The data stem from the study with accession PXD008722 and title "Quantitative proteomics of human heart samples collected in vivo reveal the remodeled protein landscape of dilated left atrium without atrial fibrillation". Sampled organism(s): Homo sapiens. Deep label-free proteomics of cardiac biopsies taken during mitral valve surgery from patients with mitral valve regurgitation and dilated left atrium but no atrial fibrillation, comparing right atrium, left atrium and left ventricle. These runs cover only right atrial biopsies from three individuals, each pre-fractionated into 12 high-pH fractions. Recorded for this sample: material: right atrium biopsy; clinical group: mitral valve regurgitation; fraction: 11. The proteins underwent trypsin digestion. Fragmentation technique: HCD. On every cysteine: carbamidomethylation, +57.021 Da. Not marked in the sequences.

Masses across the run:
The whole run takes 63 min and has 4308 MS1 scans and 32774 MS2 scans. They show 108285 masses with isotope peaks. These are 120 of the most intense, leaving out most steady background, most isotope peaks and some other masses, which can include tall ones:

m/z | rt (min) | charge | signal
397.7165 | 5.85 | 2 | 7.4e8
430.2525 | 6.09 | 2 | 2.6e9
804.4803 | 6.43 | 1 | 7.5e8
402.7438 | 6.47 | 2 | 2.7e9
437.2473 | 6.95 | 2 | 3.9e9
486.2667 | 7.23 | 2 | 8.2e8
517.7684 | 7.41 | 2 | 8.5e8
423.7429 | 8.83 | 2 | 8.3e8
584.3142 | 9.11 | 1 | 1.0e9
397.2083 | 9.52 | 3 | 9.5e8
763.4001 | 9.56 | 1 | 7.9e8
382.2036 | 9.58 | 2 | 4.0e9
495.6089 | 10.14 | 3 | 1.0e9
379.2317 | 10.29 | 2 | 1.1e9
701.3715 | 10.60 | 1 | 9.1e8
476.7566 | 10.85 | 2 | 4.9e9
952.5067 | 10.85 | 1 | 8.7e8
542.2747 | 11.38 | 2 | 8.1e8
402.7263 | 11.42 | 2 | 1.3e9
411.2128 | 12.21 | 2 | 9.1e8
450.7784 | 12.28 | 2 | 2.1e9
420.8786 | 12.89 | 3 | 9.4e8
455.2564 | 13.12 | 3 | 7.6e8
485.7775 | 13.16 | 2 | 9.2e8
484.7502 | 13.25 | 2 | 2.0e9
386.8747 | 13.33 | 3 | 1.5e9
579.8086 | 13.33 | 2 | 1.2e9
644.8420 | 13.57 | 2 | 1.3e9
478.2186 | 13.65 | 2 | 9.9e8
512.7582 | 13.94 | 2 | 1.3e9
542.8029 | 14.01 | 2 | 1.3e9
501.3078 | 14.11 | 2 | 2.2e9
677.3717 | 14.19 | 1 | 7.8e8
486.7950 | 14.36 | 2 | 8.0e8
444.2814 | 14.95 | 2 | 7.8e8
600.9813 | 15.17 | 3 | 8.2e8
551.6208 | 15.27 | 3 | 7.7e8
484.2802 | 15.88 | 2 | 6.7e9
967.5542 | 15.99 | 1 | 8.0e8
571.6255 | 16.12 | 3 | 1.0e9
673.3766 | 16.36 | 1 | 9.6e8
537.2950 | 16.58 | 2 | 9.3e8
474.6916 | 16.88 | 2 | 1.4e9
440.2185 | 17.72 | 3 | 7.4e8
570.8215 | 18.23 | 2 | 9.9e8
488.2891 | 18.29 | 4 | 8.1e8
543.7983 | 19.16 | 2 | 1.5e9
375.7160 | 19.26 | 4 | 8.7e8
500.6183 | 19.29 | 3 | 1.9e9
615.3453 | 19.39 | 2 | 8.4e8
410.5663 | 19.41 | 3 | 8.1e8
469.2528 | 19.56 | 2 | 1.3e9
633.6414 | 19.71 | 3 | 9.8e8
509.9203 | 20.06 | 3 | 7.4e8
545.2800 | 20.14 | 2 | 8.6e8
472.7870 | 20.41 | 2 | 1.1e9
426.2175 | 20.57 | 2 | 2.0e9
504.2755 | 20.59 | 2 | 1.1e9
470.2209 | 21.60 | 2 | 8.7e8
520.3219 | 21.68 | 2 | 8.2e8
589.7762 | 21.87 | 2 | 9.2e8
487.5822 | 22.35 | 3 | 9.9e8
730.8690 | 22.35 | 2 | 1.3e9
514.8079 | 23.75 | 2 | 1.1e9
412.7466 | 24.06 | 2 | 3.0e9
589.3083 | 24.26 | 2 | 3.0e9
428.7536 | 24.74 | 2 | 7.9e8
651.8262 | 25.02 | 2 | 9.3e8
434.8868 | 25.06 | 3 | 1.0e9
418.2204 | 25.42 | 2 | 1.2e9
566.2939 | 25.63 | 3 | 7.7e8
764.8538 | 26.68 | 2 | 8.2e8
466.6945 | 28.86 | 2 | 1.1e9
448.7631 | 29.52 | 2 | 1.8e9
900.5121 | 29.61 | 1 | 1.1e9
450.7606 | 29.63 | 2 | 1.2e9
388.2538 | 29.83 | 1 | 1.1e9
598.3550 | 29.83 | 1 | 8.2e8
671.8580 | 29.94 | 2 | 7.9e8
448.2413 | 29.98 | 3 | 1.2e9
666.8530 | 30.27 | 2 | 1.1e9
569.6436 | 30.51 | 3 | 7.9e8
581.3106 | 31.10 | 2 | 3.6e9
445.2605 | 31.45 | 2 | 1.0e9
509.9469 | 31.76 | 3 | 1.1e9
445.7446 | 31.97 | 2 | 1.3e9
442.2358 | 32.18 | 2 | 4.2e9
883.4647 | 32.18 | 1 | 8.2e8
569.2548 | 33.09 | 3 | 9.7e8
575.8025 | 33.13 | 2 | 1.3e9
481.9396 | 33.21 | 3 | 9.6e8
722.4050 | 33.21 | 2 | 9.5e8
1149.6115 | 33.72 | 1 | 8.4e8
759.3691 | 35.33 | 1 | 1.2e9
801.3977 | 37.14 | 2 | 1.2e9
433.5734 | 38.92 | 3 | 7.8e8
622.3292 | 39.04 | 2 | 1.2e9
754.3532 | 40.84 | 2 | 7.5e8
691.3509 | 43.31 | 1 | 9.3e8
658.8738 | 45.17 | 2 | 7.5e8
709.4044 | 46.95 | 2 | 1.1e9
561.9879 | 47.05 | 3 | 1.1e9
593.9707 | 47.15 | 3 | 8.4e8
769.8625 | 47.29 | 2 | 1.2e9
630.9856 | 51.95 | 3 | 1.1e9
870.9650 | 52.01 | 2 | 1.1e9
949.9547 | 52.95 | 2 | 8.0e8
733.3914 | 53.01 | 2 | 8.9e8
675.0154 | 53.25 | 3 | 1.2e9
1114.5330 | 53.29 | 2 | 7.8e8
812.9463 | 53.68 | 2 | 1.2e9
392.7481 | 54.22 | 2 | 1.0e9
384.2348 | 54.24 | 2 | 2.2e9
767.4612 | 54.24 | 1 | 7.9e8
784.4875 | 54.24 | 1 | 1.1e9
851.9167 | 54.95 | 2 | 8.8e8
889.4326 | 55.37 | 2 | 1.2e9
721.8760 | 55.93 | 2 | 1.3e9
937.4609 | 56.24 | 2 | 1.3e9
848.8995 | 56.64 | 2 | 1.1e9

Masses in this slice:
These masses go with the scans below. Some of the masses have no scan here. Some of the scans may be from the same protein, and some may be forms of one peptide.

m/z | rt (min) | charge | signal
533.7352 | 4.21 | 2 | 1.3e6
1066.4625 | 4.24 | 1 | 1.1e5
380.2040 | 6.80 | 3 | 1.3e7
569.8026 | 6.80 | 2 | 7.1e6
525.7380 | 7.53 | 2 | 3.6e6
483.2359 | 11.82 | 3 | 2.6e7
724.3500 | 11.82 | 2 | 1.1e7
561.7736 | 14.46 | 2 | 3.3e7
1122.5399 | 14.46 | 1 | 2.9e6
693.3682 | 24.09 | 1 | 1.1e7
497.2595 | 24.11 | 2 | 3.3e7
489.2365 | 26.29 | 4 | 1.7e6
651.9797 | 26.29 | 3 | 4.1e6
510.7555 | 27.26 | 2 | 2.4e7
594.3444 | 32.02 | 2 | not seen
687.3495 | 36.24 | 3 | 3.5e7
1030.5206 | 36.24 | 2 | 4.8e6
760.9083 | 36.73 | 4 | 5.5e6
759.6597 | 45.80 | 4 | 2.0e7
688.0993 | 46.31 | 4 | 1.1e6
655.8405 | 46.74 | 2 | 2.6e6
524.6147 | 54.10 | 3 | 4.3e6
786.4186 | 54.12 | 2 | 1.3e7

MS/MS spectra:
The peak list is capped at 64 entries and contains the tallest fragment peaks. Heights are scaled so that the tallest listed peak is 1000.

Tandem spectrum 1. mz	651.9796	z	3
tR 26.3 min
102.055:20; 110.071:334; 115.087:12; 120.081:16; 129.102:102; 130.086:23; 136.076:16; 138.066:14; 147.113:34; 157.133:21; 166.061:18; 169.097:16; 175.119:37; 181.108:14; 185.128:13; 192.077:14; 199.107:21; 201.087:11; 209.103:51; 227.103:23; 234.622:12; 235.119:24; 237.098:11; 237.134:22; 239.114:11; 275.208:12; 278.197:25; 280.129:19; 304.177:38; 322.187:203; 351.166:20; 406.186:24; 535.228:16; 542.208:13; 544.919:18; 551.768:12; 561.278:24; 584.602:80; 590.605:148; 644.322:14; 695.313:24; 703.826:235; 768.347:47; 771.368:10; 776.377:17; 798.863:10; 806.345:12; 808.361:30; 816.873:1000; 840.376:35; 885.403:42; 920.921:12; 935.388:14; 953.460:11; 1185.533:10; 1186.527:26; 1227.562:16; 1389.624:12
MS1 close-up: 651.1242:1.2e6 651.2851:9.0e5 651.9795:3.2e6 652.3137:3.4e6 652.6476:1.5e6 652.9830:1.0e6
Sequences that fit:
- IAHPEPAFREAAEEACR [0.99]
Protein: Mitochondrial intermediate peptidase (MIPEP, Q99797)
Annotated peaks: 816.873 (y14++), 110.071 (immonium H), 703.826 (y12++), 322.187 (b3+), 590.605 (y15+++), 209.103 (int AH), 768.347 (y13++), 885.403 (y15++), 304.177 (b3-H2O+), 175.119 (y1+), 808.361 (y14-NH3++), 695.313 (y12-NH3++), 235.119 (int HP), 406.186 (y3+), 227.103 (int PE), 157.133 (a2+), 199.107 (int PE-CO), 102.055 (immonium E), 544.919 (y14+++), 120.081 (immonium F), 535.228 (y4+), 169.097 (int PA), 935.388 (y8+), 181.108 (int AH-CO), 185.128 (b2+), 920.921 (y16++), 1389.624 (y12-NH3+), 806.345 (y7+), 201.087 (int EA)

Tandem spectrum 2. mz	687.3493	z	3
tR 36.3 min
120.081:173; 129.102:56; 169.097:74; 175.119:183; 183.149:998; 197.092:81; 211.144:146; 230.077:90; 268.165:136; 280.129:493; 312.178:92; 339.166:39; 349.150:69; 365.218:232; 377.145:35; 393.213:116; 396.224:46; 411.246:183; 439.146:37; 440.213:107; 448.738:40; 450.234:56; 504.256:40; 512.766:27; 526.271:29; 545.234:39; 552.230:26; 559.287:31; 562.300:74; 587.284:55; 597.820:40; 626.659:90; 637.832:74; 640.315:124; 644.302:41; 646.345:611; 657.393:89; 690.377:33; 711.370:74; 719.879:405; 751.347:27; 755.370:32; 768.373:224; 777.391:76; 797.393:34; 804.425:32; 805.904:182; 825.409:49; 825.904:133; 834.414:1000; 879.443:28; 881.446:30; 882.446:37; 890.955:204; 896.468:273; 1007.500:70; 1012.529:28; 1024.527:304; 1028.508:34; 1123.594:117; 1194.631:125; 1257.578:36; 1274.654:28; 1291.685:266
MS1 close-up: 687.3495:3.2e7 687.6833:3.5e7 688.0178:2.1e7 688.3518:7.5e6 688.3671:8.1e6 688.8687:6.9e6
Sequences that fit:
- [Gln->pyro-Glu]-QAPIGGDFPAVQKQNDVHR [0.99]
Protein: Dystrophin (DMD, P11532)
Annotated peaks: 834.414 (y15++), 183.149 (int PI-CO), 646.345 (y11++), 280.129 (b3+), 719.879 (y12++), 1024.527 (y8+), 896.468 (y7+), 1291.685 (y11+), 365.218 (a4+), 768.373 (y6+), 890.955 (y16++), 175.119 (y1+), 411.246 (y3+), 805.904 (y14++), 120.081 (immonium F), 211.144 (int PI), 268.165 (int PIG), 825.904 (y15-NH3++), 1194.631 (y10+), 640.315 (y5+), 1123.594 (y9+), 393.213 (b4+), 440.213 (int PIGGD), 312.178 (y2+), 230.077 (int ND), 626.659 (y17+++), 777.391 (y13++), 169.097 (int AP), 637.832 (b13-H2O++), 562.300 (y9++), 711.370 (y12-NH3++), 1007.500 (y8-NH3+), 450.234 (b5+), 587.284 (int PIGGDF), 396.224 (int PAVQ), 448.738 (y7++), 504.256 (y8-NH3++), 597.820 (y10++), 882.446 (y16-NH3++), 377.145 (int GGDF), 797.393 (y14-NH3++), 526.271 (y4+), 1274.654 (b13-H2O+), 879.443 (y7-NH3+), 512.766 (y8++)

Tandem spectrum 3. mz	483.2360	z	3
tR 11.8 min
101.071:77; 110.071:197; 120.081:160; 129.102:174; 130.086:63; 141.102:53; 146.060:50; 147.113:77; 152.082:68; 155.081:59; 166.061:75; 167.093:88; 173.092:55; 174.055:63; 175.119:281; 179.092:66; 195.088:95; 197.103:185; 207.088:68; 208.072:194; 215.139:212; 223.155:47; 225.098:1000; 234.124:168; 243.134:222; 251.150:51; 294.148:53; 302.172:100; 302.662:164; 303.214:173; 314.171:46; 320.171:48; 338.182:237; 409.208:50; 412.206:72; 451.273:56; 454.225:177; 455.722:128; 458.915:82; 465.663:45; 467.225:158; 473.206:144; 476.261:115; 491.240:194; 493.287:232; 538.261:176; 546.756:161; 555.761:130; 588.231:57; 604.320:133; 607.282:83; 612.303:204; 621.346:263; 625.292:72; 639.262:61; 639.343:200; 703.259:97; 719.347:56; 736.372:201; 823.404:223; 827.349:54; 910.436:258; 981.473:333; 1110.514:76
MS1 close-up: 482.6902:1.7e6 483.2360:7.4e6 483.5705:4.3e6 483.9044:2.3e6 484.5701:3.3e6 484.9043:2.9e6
Sequences that fit:
- SHLEASSDQW[Trp->Kynurenin]KR [0.90]
Protein: Dystrophin (DMD, P11532)
Annotated peaks: 225.098 (b2+), 981.473 (y8+), 175.119 (y1+), 621.346 (y4+), 910.436 (y7+), 338.182 (b3+), 493.287 (y3+), 823.404 (y6+), 243.134 (int LE), 215.139 (int LE-CO), 612.303 (y10++), 736.372 (y5+), 110.071 (immonium H), 491.240 (y8++), 197.103 (a2+), 454.225 (y11+++), 538.261 (b5+), 303.214 (y2+), 302.662 (y4-NH3++), 546.756 (y9-H2O++), 467.225 (b4+), 604.320 (y4-NH3+), 555.761 (y9++), 455.722 (y7++), 476.261 (y3-NH3+), 607.282 (b6-H2O+), 101.071 (immonium Q), 1110.514 (y9+), 625.292 (b6+), 412.206 (y6++), 207.088 (b2-H2O+), 719.347 (y5-NH3+), 827.349 (b8+), 251.150 (int HL), 320.171 (b3-H2O+), 223.155 (int HL-CO), 314.171 (int LEA)

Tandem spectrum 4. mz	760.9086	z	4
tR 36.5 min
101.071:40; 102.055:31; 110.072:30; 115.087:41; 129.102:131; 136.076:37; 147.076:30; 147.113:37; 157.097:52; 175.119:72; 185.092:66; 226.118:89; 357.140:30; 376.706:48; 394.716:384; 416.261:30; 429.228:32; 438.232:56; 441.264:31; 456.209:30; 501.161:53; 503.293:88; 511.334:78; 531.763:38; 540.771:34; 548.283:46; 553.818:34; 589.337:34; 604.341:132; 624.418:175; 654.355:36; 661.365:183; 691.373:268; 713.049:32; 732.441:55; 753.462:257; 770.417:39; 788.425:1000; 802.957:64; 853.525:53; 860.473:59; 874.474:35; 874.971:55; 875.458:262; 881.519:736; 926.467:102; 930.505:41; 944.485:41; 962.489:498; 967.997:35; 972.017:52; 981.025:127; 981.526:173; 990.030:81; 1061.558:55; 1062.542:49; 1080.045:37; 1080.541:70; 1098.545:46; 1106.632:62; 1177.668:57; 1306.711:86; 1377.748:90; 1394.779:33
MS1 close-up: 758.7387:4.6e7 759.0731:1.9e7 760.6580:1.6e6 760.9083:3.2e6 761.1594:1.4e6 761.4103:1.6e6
Sequences that fit:
- LRQLLEQPQAEAKVN[Deamidated]GTTVSSPSTSLQR as its M+1 isotope [0.90]
Protein: Dystrophin (DMD, P11532)
Annotated peaks: 788.425 (y7+), 881.519 (b7+), 962.489 (y9+), 394.716 (y7++), 691.373 (y6+), 875.458 (y8+), 753.462 (b6+), 624.418 (b5+), 981.526 (b18-NH3++), 604.341 (y5+), 981.025 (b18-H2O++), 1377.748 (b12+), 226.118 (int QP), 503.293 (y4+), 1306.711 (b11+), 990.030 (b18++), 511.334 (b4+), 175.119 (y1+), 1080.541 (y21++ isotope), 185.092 (int SP), 802.957 (b14++), 1106.632 (b9+), 860.473 (b15++), 1177.668 (b10+), 438.232 (y8++), 1061.558 (y10+), 853.525 (a7+), 157.097 (int SP-CO), 944.485 (y9-H2O+), 930.505 (b17-H2O++), 101.071 (immonium Q), 770.417 (y7-H2O+), 1080.045 (y21++), 553.818 (b9++), 589.337 (b10++), 429.228 (y8-H2O++), 441.264 (b7++), 102.055 (immonium E), 416.261 (y3+)

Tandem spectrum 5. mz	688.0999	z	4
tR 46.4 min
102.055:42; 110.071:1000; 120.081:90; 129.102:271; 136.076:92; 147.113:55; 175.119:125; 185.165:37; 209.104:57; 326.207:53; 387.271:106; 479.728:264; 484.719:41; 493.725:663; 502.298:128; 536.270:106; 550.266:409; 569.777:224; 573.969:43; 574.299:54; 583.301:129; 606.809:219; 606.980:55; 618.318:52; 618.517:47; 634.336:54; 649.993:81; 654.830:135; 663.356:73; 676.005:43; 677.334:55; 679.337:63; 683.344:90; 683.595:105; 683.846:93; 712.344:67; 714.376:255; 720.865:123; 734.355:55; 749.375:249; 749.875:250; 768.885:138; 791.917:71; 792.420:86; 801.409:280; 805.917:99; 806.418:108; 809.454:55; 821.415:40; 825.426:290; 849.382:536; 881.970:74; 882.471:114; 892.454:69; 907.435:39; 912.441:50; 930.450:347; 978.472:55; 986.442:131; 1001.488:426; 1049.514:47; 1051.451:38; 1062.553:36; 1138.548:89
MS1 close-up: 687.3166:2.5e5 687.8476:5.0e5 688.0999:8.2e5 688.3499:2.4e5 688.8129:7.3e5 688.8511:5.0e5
Sequences that fit:
- RNFTSAGDHIIIDGLHAESPDDLVR as its M+1 isotope [0.99]
Protein: Mitochondrial intermediate peptidase (MIPEP, Q99797)
Annotated peaks: 110.071 (immonium H), 493.725 (b9++), 849.382 (b8+), 1001.488 (y9+), 550.266 (b10++), 930.450 (y8+), 825.426 (y15++), 801.409 (y7+), 714.376 (y6+), 749.875 (b14++ isotope), 749.375 (b14++), 569.777 (y10++), 606.809 (b11++), 768.885 (y14++), 654.830 (y12++), 986.442 (b9+), 583.301 (b16+++), 502.298 (y4+), 175.119 (y1+), 720.865 (b13++), 882.471 (y16++ isotope), 806.418 (b15++ isotope), 387.271 (y3+), 683.595 (p-NH3++++), 805.917 (b15++), 683.846 (p-NH3++++ isotope), 683.344 (p-H2O++++), 120.081 (immonium F), 1138.548 (y10+), 649.993 (b18+++), 881.970 (y16++), 663.356 (b12++), 712.344 (y13++), 209.104 (int HA), 606.980 (b17+++), 734.355 (b7+), 677.334 (b6+), 912.441 (y8-H2O+), 102.055 (immonium E), 484.719 (b9-H2O++)

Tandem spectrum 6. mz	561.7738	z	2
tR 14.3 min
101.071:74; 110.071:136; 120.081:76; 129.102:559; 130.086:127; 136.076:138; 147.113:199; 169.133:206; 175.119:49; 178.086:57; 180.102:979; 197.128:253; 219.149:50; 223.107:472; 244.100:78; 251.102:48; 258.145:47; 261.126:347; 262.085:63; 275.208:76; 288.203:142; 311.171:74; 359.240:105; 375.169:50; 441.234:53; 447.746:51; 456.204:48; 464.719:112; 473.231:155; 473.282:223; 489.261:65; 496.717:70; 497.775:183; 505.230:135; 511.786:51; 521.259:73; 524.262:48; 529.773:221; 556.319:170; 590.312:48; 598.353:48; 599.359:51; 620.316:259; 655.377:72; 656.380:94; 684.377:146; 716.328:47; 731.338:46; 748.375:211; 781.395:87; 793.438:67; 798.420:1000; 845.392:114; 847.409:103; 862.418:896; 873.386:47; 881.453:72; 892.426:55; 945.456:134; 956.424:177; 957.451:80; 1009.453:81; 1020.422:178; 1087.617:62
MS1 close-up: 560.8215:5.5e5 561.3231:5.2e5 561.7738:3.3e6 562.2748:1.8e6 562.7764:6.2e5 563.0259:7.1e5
Sequences that fit:
- LM[Oxidation]NQM[Oxidation]NARL [0.99]
Protein: Hydroxysteroid dehydrogenase-like protein 2 (HSDL2, Q6YN16)
Annotated peaks: 798.420 (y7-CH4SO+), 862.418 (y7+), 261.126 (b2+), 620.316 (y5+), 197.128 (b2-CH4SO+), 473.282 (y4+), 529.773 (p-CH4SO++), 748.375 (y6+), 556.319 (y5-CH4SO+), 473.231 (y8-CH4SO++), 684.377 (y6-CH4SO+), 288.203 (y2+), 505.230 (y8++), 945.456 (y8-CH4SO+), 845.392 (y7-NH3+), 359.240 (y3+), 1009.453 (y8+), 311.171 (b3-CH4SO+), 101.071 (immonium Q), 496.717 (y8-NH3++), 375.169 (b3+)

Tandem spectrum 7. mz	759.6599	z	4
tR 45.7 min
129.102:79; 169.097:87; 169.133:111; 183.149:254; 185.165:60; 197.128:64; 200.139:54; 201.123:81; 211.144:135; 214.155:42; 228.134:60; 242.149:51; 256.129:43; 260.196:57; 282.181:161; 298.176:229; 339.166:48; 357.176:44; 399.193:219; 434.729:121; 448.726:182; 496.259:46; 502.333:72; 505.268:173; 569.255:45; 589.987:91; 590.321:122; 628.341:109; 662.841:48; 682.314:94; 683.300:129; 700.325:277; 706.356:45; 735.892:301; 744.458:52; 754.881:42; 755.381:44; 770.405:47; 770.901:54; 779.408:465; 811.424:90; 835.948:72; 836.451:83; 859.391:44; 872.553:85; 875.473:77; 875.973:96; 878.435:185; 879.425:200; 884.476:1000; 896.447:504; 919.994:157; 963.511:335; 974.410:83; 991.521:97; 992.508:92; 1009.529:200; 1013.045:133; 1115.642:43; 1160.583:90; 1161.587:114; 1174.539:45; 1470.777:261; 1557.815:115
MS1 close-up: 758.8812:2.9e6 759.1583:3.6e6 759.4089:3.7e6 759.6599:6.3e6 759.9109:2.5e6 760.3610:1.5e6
Sequences that fit: none found

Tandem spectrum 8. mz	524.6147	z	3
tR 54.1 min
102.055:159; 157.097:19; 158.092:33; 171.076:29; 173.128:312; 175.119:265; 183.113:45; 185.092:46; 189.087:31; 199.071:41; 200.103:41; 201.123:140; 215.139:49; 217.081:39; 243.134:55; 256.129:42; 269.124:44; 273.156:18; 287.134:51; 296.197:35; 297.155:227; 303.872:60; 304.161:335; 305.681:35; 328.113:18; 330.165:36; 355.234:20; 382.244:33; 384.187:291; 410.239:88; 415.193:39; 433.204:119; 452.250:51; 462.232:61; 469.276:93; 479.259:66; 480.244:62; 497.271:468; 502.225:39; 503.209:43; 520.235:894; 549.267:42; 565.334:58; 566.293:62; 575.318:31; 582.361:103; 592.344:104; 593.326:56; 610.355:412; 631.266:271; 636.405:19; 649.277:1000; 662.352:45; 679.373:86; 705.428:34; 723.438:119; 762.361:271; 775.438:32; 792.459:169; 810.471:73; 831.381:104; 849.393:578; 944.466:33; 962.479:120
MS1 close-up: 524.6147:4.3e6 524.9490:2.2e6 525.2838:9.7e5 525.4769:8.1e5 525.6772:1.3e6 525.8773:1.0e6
Sequences that fit:
- SPAQILISLESEER [0.99]
Protein: Dystrophin (DMD, P11532)
Annotated peaks: 649.277 (y5+), 520.235 (y4+), 849.393 (y7+), 497.271 (b5+), 610.355 (b6+), 304.161 (y2+), 173.128 (int IS-CO), 384.187 (b4+), 762.361 (y6+), 631.266 (y5-H2O+), 175.119 (y1+), 297.155 (int PAQ), 792.459 (b8-H2O+), 102.055 (immonium E), 201.123 (int IS), 962.479 (y8+), 723.438 (b7+), 433.204 (y3+), 831.381 (y7-H2O+), 592.344 (b6-H2O+), 582.361 (a6+), 469.276 (a5+), 410.239 (int PAQI), 810.471 (b8+), 479.259 (b5-H2O+), 480.244 (b5-NH3+), 593.326 (b6-NH3+), 243.134 (int LE), 287.134 (y2-NH3+), 215.139 (int LE-CO), 185.092 (b2+), 183.113 (int IS-H2O), 503.209 (y4-NH3+), 256.129 (b3+), 199.071 (int ES-H2O), 200.103 (int AQ), 217.081 (int ES), 502.225 (y4-H2O+), 415.193 (y3-H2O+), 330.165 (int SLE), 705.428 (b7-H2O+), 158.092 (y1-NH3+), 944.466 (y8-H2O+), 189.087 (int ES-CO), 355.234 (int QIL), 157.097 (a2+), 636.405 (int PAQILI)

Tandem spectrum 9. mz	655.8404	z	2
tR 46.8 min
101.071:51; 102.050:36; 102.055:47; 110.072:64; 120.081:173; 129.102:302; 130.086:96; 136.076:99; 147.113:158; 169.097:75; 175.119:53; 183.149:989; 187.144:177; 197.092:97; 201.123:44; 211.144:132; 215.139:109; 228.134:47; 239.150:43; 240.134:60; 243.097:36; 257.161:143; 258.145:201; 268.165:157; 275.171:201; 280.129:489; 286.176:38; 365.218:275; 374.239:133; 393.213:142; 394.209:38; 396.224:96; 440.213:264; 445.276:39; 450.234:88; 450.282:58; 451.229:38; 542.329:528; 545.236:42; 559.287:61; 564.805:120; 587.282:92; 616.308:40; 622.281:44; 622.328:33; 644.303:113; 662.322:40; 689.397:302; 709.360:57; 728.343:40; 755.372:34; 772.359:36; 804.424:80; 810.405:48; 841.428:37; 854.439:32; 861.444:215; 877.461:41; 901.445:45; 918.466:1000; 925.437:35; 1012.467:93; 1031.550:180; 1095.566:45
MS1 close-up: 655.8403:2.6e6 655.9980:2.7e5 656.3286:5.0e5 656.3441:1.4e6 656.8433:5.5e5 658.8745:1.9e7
Compared with scan 2, the neutral mass is about 749.36 Da lighter. Shared peaks include that scan's b3+, b4+ and b5+. Moved by the same mass: that scan's y7+ to 147.113 (y1+ here), y8+ to 275.171 (y2+ here), y9+ to 374.239 (y3+ here), y10+ to 445.276 (y4+ here), y11+ to 542.329 (y5+ here).
Sequences that fit:
- [Gln->pyro-Glu]-QAPIGGDFPAVQK [0.99]
Protein: Dystrophin (DMD, P11532)
Annotated peaks: 918.466 (y9+), 183.149 (int PI-CO), 542.329 (y5+), 280.129 (b3+), 689.397 (y6+), 129.102 (y1-H2O+), 365.218 (a4+), 440.213 (int PIGGD), 861.444 (y8+), 275.171 (y2+), 258.145 (y2-NH3+), 1031.550 (y10+), 120.081 (immonium F), 147.113 (y1+), 268.165 (int PIG), 257.161 (y2-H2O+), 393.213 (b4+), 374.239 (y3+), 211.144 (int PI), 564.805 (y11++), 130.086 (y1-NH3+), 396.224 (int PAVQ), 587.282 (int PIGGDF), 450.234 (b5+), 804.424 (y7+), 169.097 (int AP), 101.071 (immonium Q), 228.134 (int VQ), 901.445 (y9-NH3+), 622.281 (b7+), 445.276 (y4+)

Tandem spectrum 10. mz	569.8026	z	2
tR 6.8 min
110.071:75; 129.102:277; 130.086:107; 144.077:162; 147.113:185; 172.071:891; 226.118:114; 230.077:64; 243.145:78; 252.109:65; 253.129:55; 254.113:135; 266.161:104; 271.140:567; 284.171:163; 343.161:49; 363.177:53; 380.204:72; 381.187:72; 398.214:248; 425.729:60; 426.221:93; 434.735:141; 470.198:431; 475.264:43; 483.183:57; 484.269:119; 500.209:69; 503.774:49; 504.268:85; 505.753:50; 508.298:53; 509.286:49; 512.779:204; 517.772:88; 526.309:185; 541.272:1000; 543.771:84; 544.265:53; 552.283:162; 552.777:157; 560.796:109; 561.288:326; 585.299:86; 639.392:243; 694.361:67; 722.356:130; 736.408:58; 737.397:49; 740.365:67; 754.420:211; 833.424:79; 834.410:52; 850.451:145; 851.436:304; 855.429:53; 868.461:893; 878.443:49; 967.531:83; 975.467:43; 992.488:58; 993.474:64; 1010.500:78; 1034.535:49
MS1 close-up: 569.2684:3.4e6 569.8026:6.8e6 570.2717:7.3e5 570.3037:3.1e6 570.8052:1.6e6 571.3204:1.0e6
Sequences that fit:
- NGVNDIKNHK [0.99]
Protein: cAMP-dependent protein kinase catalytic subunit alpha (PRKACA, P17612)
Annotated peaks: 868.461 (y7+), 172.071 (b2+), 271.140 (b3+), 561.288 (p-NH3++), 851.436 (y7-NH3+), 129.102 (y1-H2O+), 398.214 (y3+), 639.392 (y5+), 754.420 (y6+), 512.779 (y9++), 526.309 (y4+), 147.113 (y1+), 284.171 (y2+), 144.077 (a2+), 850.451 (y7-H2O+), 434.735 (y7++), 254.113 (b3-NH3+), 484.269 (y8++), 560.796 (p-H2O++), 130.086 (y1-NH3+), 266.161 (y2-H2O+), 426.221 (y7-NH3++), 504.268 (y9-NH3++), 967.531 (y8+), 243.145 (a3+), 110.071 (immonium H), 380.204 (y3-H2O+), 381.187 (y3-NH3+), 500.209 (b5+), 252.109 (int NH), 230.077 (int ND), 425.729 (y7-H2O++), 736.408 (y6-H2O+), 992.488 (b9+), 483.183 (b5-NH3+), 253.129 (b3-H2O+), 508.298 (y4-H2O+), 855.429 (b8+), 737.397 (y6-NH3+), 503.774 (y9-H2O++), 343.161 (int NDI), 509.286 (y4-NH3+), 975.467 (b9-NH3+), 475.264 (y8-H2O++)

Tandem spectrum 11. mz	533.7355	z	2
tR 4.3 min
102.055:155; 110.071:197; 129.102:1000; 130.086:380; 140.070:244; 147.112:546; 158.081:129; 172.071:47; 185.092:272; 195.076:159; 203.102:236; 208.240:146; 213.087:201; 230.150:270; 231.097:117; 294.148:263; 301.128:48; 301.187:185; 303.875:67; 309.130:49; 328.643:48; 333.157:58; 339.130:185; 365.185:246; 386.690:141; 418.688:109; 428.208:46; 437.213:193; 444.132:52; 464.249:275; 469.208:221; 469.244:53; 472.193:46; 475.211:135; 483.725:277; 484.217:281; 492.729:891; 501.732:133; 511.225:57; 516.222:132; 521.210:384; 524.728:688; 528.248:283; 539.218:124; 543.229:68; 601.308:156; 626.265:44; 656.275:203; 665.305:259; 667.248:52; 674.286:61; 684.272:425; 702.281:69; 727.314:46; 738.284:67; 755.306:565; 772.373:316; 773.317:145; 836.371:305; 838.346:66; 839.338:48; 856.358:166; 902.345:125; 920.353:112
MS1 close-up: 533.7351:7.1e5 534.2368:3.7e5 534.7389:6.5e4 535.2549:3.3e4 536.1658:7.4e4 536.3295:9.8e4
Sequences that fit:
- ETGNHYAM[Oxidation]K [0.99]
Protein: cAMP-dependent protein kinase catalytic subunit alpha (PRKACA, P17612)
Annotated peaks: 129.102 (y1-H2O+), 524.728 (p-H2O++), 755.306 (b7-H2O+), 147.112 (y1+), 684.272 (b6-H2O+), 521.210 (b5-H2O+), 130.086 (y1-NH3+), 772.373 (y7-CH4SO+), 836.371 (y7+), 528.248 (y4+), 464.249 (y4-CH4SO+), 230.150 (y2-CH4SO+), 294.148 (y2+), 665.305 (y5+), 365.185 (y3+), 203.102 (a2+), 469.208 (y8++), 213.087 (b2-H2O+), 110.071 (immonium H), 437.213 (y8-CH4SO++), 301.187 (y3-CH4SO+), 856.358 (b8-CH4SO+), 601.308 (y5-CH4SO+), 102.055 (a1+), 773.317 (b7+), 386.690 (y7-CH4SO++), 501.732 (p-CH4SO++), 902.345 (b8-H2O+), 539.218 (b5+), 231.097 (b2+), 920.353 (b8+), 418.688 (y7++), 702.281 (b6+), 674.286 (a6+), 333.157 (y5++), 511.225 (y4-NH3+), 309.130 (int GNH), 301.128 (int HY), 172.071 (int GN), 472.193 (int GNHY)

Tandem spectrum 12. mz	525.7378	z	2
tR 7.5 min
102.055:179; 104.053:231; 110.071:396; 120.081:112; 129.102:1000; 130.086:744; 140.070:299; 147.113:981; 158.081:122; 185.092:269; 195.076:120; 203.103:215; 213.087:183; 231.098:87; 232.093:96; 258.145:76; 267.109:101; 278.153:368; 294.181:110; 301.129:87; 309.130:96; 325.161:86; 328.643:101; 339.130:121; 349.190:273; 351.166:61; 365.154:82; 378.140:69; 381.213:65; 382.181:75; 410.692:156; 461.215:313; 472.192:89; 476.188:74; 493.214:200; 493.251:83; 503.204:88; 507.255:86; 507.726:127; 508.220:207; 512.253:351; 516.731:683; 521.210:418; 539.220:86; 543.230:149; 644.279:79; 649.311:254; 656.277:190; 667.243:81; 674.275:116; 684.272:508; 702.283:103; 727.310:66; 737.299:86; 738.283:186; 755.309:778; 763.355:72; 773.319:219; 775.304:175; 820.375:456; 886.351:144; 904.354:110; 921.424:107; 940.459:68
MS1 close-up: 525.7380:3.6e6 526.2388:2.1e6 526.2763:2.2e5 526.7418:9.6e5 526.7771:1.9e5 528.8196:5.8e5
Compared with scan 11, the neutral mass is about 16.00 Da lighter. Recurring here: that scan's b2+, b5+, b6+, b7+ and y1+. Shifted by that mass: that scan's b8+ to 904.354, y2+ to 278.153, y3+ to 349.190, y4+ to 512.253, y5+ to 649.311.
Sequences that fit:
- ETGNHYAMK [0.99]
Protein: cAMP-dependent protein kinase catalytic subunit alpha (PRKACA, P17612)
Annotated peaks: 129.102 (y1-H2O+), 147.113 (y1+), 755.309 (b7-H2O+), 130.086 (y1-NH3+), 516.731 (p-H2O++), 684.272 (b6-H2O+), 820.375 (y7+), 521.210 (b5-H2O+), 110.071 (immonium H), 278.153 (y2+), 512.253 (y4+), 461.215 (y8++), 349.190 (y3+), 649.311 (y5+), 104.053 (immonium M), 773.319 (b7+), 203.103 (a2+), 213.087 (b2-H2O+), 102.055 (a1+), 410.692 (y7++), 886.351 (b8-H2O+), 904.354 (b8+), 921.424 (y8+), 702.283 (b6+), 309.130 (int GNH), 472.192 (int GNHY), 503.204 (int HYAM), 231.098 (b2+), 301.129 (int HY), 325.161 (y5++), 539.220 (b5+), 382.181 (y6++), 763.355 (y6+)

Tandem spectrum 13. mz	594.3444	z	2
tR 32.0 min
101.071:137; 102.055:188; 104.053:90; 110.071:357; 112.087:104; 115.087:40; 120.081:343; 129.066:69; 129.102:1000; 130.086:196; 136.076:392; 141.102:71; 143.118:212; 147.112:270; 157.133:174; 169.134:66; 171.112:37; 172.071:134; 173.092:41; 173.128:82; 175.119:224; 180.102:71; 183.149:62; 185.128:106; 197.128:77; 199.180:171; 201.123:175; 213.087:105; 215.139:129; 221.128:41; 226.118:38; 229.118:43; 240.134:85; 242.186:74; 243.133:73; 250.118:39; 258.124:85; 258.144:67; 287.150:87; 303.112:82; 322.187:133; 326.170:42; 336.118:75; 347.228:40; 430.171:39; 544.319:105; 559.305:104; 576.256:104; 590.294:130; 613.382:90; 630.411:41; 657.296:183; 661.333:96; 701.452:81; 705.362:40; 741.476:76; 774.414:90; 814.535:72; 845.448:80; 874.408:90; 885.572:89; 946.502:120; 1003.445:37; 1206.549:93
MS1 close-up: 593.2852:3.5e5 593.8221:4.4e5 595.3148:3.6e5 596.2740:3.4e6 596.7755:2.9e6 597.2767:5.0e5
Sequences that fit:
- GNMALAIKLEK [0.99]
Protein: Hydroxysteroid dehydrogenase-like protein 2 (HSDL2, Q6YN16)
Annotated peaks: 129.102 (y1-H2O+), 147.112 (y1+), 130.086 (y1-NH3+), 102.055 (immonium E), 172.071 (b2+), 613.382 (y5-NH3+), 104.053 (immonium M), 885.572 (y8+), 303.112 (b3+), 701.452 (y6+), 814.535 (y7+), 258.144 (y2-H2O+), 630.411 (y5+)

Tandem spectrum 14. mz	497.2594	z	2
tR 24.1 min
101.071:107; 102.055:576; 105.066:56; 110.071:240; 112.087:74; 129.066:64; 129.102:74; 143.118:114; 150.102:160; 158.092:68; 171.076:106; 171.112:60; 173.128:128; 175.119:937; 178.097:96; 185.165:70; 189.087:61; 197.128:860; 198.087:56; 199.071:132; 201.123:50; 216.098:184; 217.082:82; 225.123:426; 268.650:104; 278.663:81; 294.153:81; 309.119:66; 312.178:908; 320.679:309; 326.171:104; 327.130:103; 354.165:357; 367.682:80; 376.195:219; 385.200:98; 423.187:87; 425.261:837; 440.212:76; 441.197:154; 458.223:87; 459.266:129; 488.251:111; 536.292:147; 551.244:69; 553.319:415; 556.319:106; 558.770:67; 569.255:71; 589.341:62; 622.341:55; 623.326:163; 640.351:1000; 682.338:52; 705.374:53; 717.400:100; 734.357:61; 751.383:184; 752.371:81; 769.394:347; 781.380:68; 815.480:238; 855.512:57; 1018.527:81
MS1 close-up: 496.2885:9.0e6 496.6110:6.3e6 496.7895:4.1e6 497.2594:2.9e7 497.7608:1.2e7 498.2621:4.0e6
Sequences that fit:
- [Gln->pyro-Glu]-QLESQLHR [0.99]
Protein: Dystrophin (DMD, P11532) (or a close relative)
Annotated peaks: 640.351 (y5+), 175.119 (y1+), 312.178 (y2+), 197.128 (a2+), 425.261 (y3+), 102.055 (immonium E), 225.123 (b2+), 553.319 (y4+), 354.165 (b3+), 769.394 (y6+), 320.679 (y5++), 110.071 (immonium H), 376.195 (y6-H2O++), 216.098 (int SQ), 751.383 (y6-H2O+), 623.326 (y5-NH3+), 441.197 (b4+), 536.292 (y4-NH3+), 199.071 (int ES-H2O), 488.251 (p-H2O++), 101.071 (immonium Q), 326.171 (a3+), 268.650 (y4-NH3++), 385.200 (y6++), 423.187 (b4-H2O+), 458.223 (int LESQ), 217.082 (int ES), 752.371 (y6-NH3+), 112.087 (immonium R-NH3), 569.255 (b5+), 551.244 (b5-H2O+), 158.092 (y1-NH3+), 189.087 (int ES-CO), 198.087 (int SQ-H2O), 622.341 (y5-H2O+), 682.338 (b6+)

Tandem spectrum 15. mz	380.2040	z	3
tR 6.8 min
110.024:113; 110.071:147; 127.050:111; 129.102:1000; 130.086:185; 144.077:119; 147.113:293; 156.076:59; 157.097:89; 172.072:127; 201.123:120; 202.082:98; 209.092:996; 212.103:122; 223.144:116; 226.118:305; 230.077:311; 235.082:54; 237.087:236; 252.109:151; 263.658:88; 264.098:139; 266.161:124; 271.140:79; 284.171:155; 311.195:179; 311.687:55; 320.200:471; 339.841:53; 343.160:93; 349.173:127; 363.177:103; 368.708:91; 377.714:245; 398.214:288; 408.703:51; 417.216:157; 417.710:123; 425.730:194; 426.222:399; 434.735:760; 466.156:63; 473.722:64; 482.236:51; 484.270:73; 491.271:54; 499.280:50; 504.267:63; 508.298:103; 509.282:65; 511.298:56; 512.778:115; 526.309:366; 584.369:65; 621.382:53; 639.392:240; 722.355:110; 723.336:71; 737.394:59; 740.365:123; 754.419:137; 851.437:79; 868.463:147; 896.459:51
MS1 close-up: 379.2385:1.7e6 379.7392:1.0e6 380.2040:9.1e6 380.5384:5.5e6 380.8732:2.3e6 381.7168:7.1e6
Same neutral mass as scan 10, at another charge and at about the same time. Recurring here: scan 10's y3+, y4+, y5+, y6+, y7+, y7++, y8++ and y9++.
Sequences that fit:
- NGVNDIKNHK [0.99]
Protein: cAMP-dependent protein kinase catalytic subunit alpha (PRKACA, P17612)
Annotated peaks: 129.102 (y1-H2O+), 434.735 (y7++), 320.200 (y5++), 426.222 (y7-NH3++), 526.309 (y4+), 230.077 (int ND), 147.113 (y1+), 398.214 (y3+), 377.714 (y6++), 639.392 (y5+), 425.730 (y7-H2O++), 130.086 (y1-NH3+), 284.171 (y2+), 252.109 (int NH), 868.463 (y7+), 110.071 (immonium H), 754.419 (y6+), 172.072 (b2+), 266.161 (y2-H2O+), 144.077 (a2+), 512.778 (y9++), 508.298 (y4-H2O+), 202.082 (int ND-CO), 343.160 (int NDI), 368.708 (y6-H2O++), 157.097 (int GV), 263.658 (y4++), 851.437 (y7-NH3+), 271.140 (b3+), 484.270 (y8++), 509.282 (y4-NH3+), 504.267 (y9-NH3++), 737.394 (y6-NH3+), 311.687 (y5-NH3++)

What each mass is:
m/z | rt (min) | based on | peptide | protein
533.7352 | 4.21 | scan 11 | ETGNHYAM[Oxidation]K | PRKACA
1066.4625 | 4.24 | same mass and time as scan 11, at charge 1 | ETGNHYAM[Oxidation]K | PRKACA
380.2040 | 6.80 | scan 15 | NGVNDIKNHK | PRKACA
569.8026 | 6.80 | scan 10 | NGVNDIKNHK | PRKACA
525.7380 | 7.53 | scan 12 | ETGNHYAMK | PRKACA
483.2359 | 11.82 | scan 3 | SHLEASSDQW[Trp->Kynurenin]KR | DMD
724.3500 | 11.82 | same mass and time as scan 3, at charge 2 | SHLEASSDQW[Trp->Kynurenin]KR | DMD
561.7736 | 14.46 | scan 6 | LM[Oxidation]NQM[Oxidation]NARL | HSDL2
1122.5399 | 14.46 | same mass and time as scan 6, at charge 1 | LM[Oxidation]NQM[Oxidation]NARL | HSDL2
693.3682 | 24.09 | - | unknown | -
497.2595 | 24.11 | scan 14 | [Gln->pyro-Glu]-QLESQLHR | DMD (or a close relative)
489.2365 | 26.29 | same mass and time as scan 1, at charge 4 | IAHPEPAFREAAEEACR | MIPEP
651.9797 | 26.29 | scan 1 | IAHPEPAFREAAEEACR | MIPEP
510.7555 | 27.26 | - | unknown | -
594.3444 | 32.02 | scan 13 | GNMALAIKLEK | HSDL2
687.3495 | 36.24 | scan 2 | [Gln->pyro-Glu]-QAPIGGDFPAVQKQNDVHR | DMD
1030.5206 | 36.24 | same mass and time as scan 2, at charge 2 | [Gln->pyro-Glu]-QAPIGGDFPAVQKQNDVHR | DMD
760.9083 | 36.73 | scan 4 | LRQLLEQPQAEAKVN[Deamidated]GTTVSSPSTSLQR as its M+1 isotope | DMD
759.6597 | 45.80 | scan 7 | unknown | -
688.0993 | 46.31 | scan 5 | RNFTSAGDHIIIDGLHAESPDDLVR as its M+1 isotope | MIPEP
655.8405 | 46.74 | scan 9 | [Gln->pyro-Glu]-QAPIGGDFPAVQK | DMD
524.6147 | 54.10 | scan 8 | SPAQILISLESEER | DMD
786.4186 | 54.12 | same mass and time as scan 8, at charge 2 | SPAQILISLESEER | DMD

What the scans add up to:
- Scans 1 and 5: 2 peptides of Mitochondrial intermediate peptidase (MIPEP, Q99797). These scans cover residues 127-143 and 240-264 of its 713 residues.
- Scans 2, 3, 4, 8, 9 and 14: 6 peptides of Dystrophin (DMD, P11532). These scans cover residues 2798-2809, 2831-2849, 3490-3503 and 3585-3620 of its 3685 residues. 1 of the peptides could also come from a close relative.
- Scans 6 and 13: 2 peptides of Hydroxysteroid dehydrogenase-like protein 2 (HSDL2, Q6YN16). These scans cover residues 399-418 of its 418 residues.
- Scans 10, 11, 12 and 15: 2 peptides of cAMP-dependent protein kinase catalytic subunit alpha (PRKACA, P17612). These scans cover residues 65-73 and 287-296 of its 351 residues.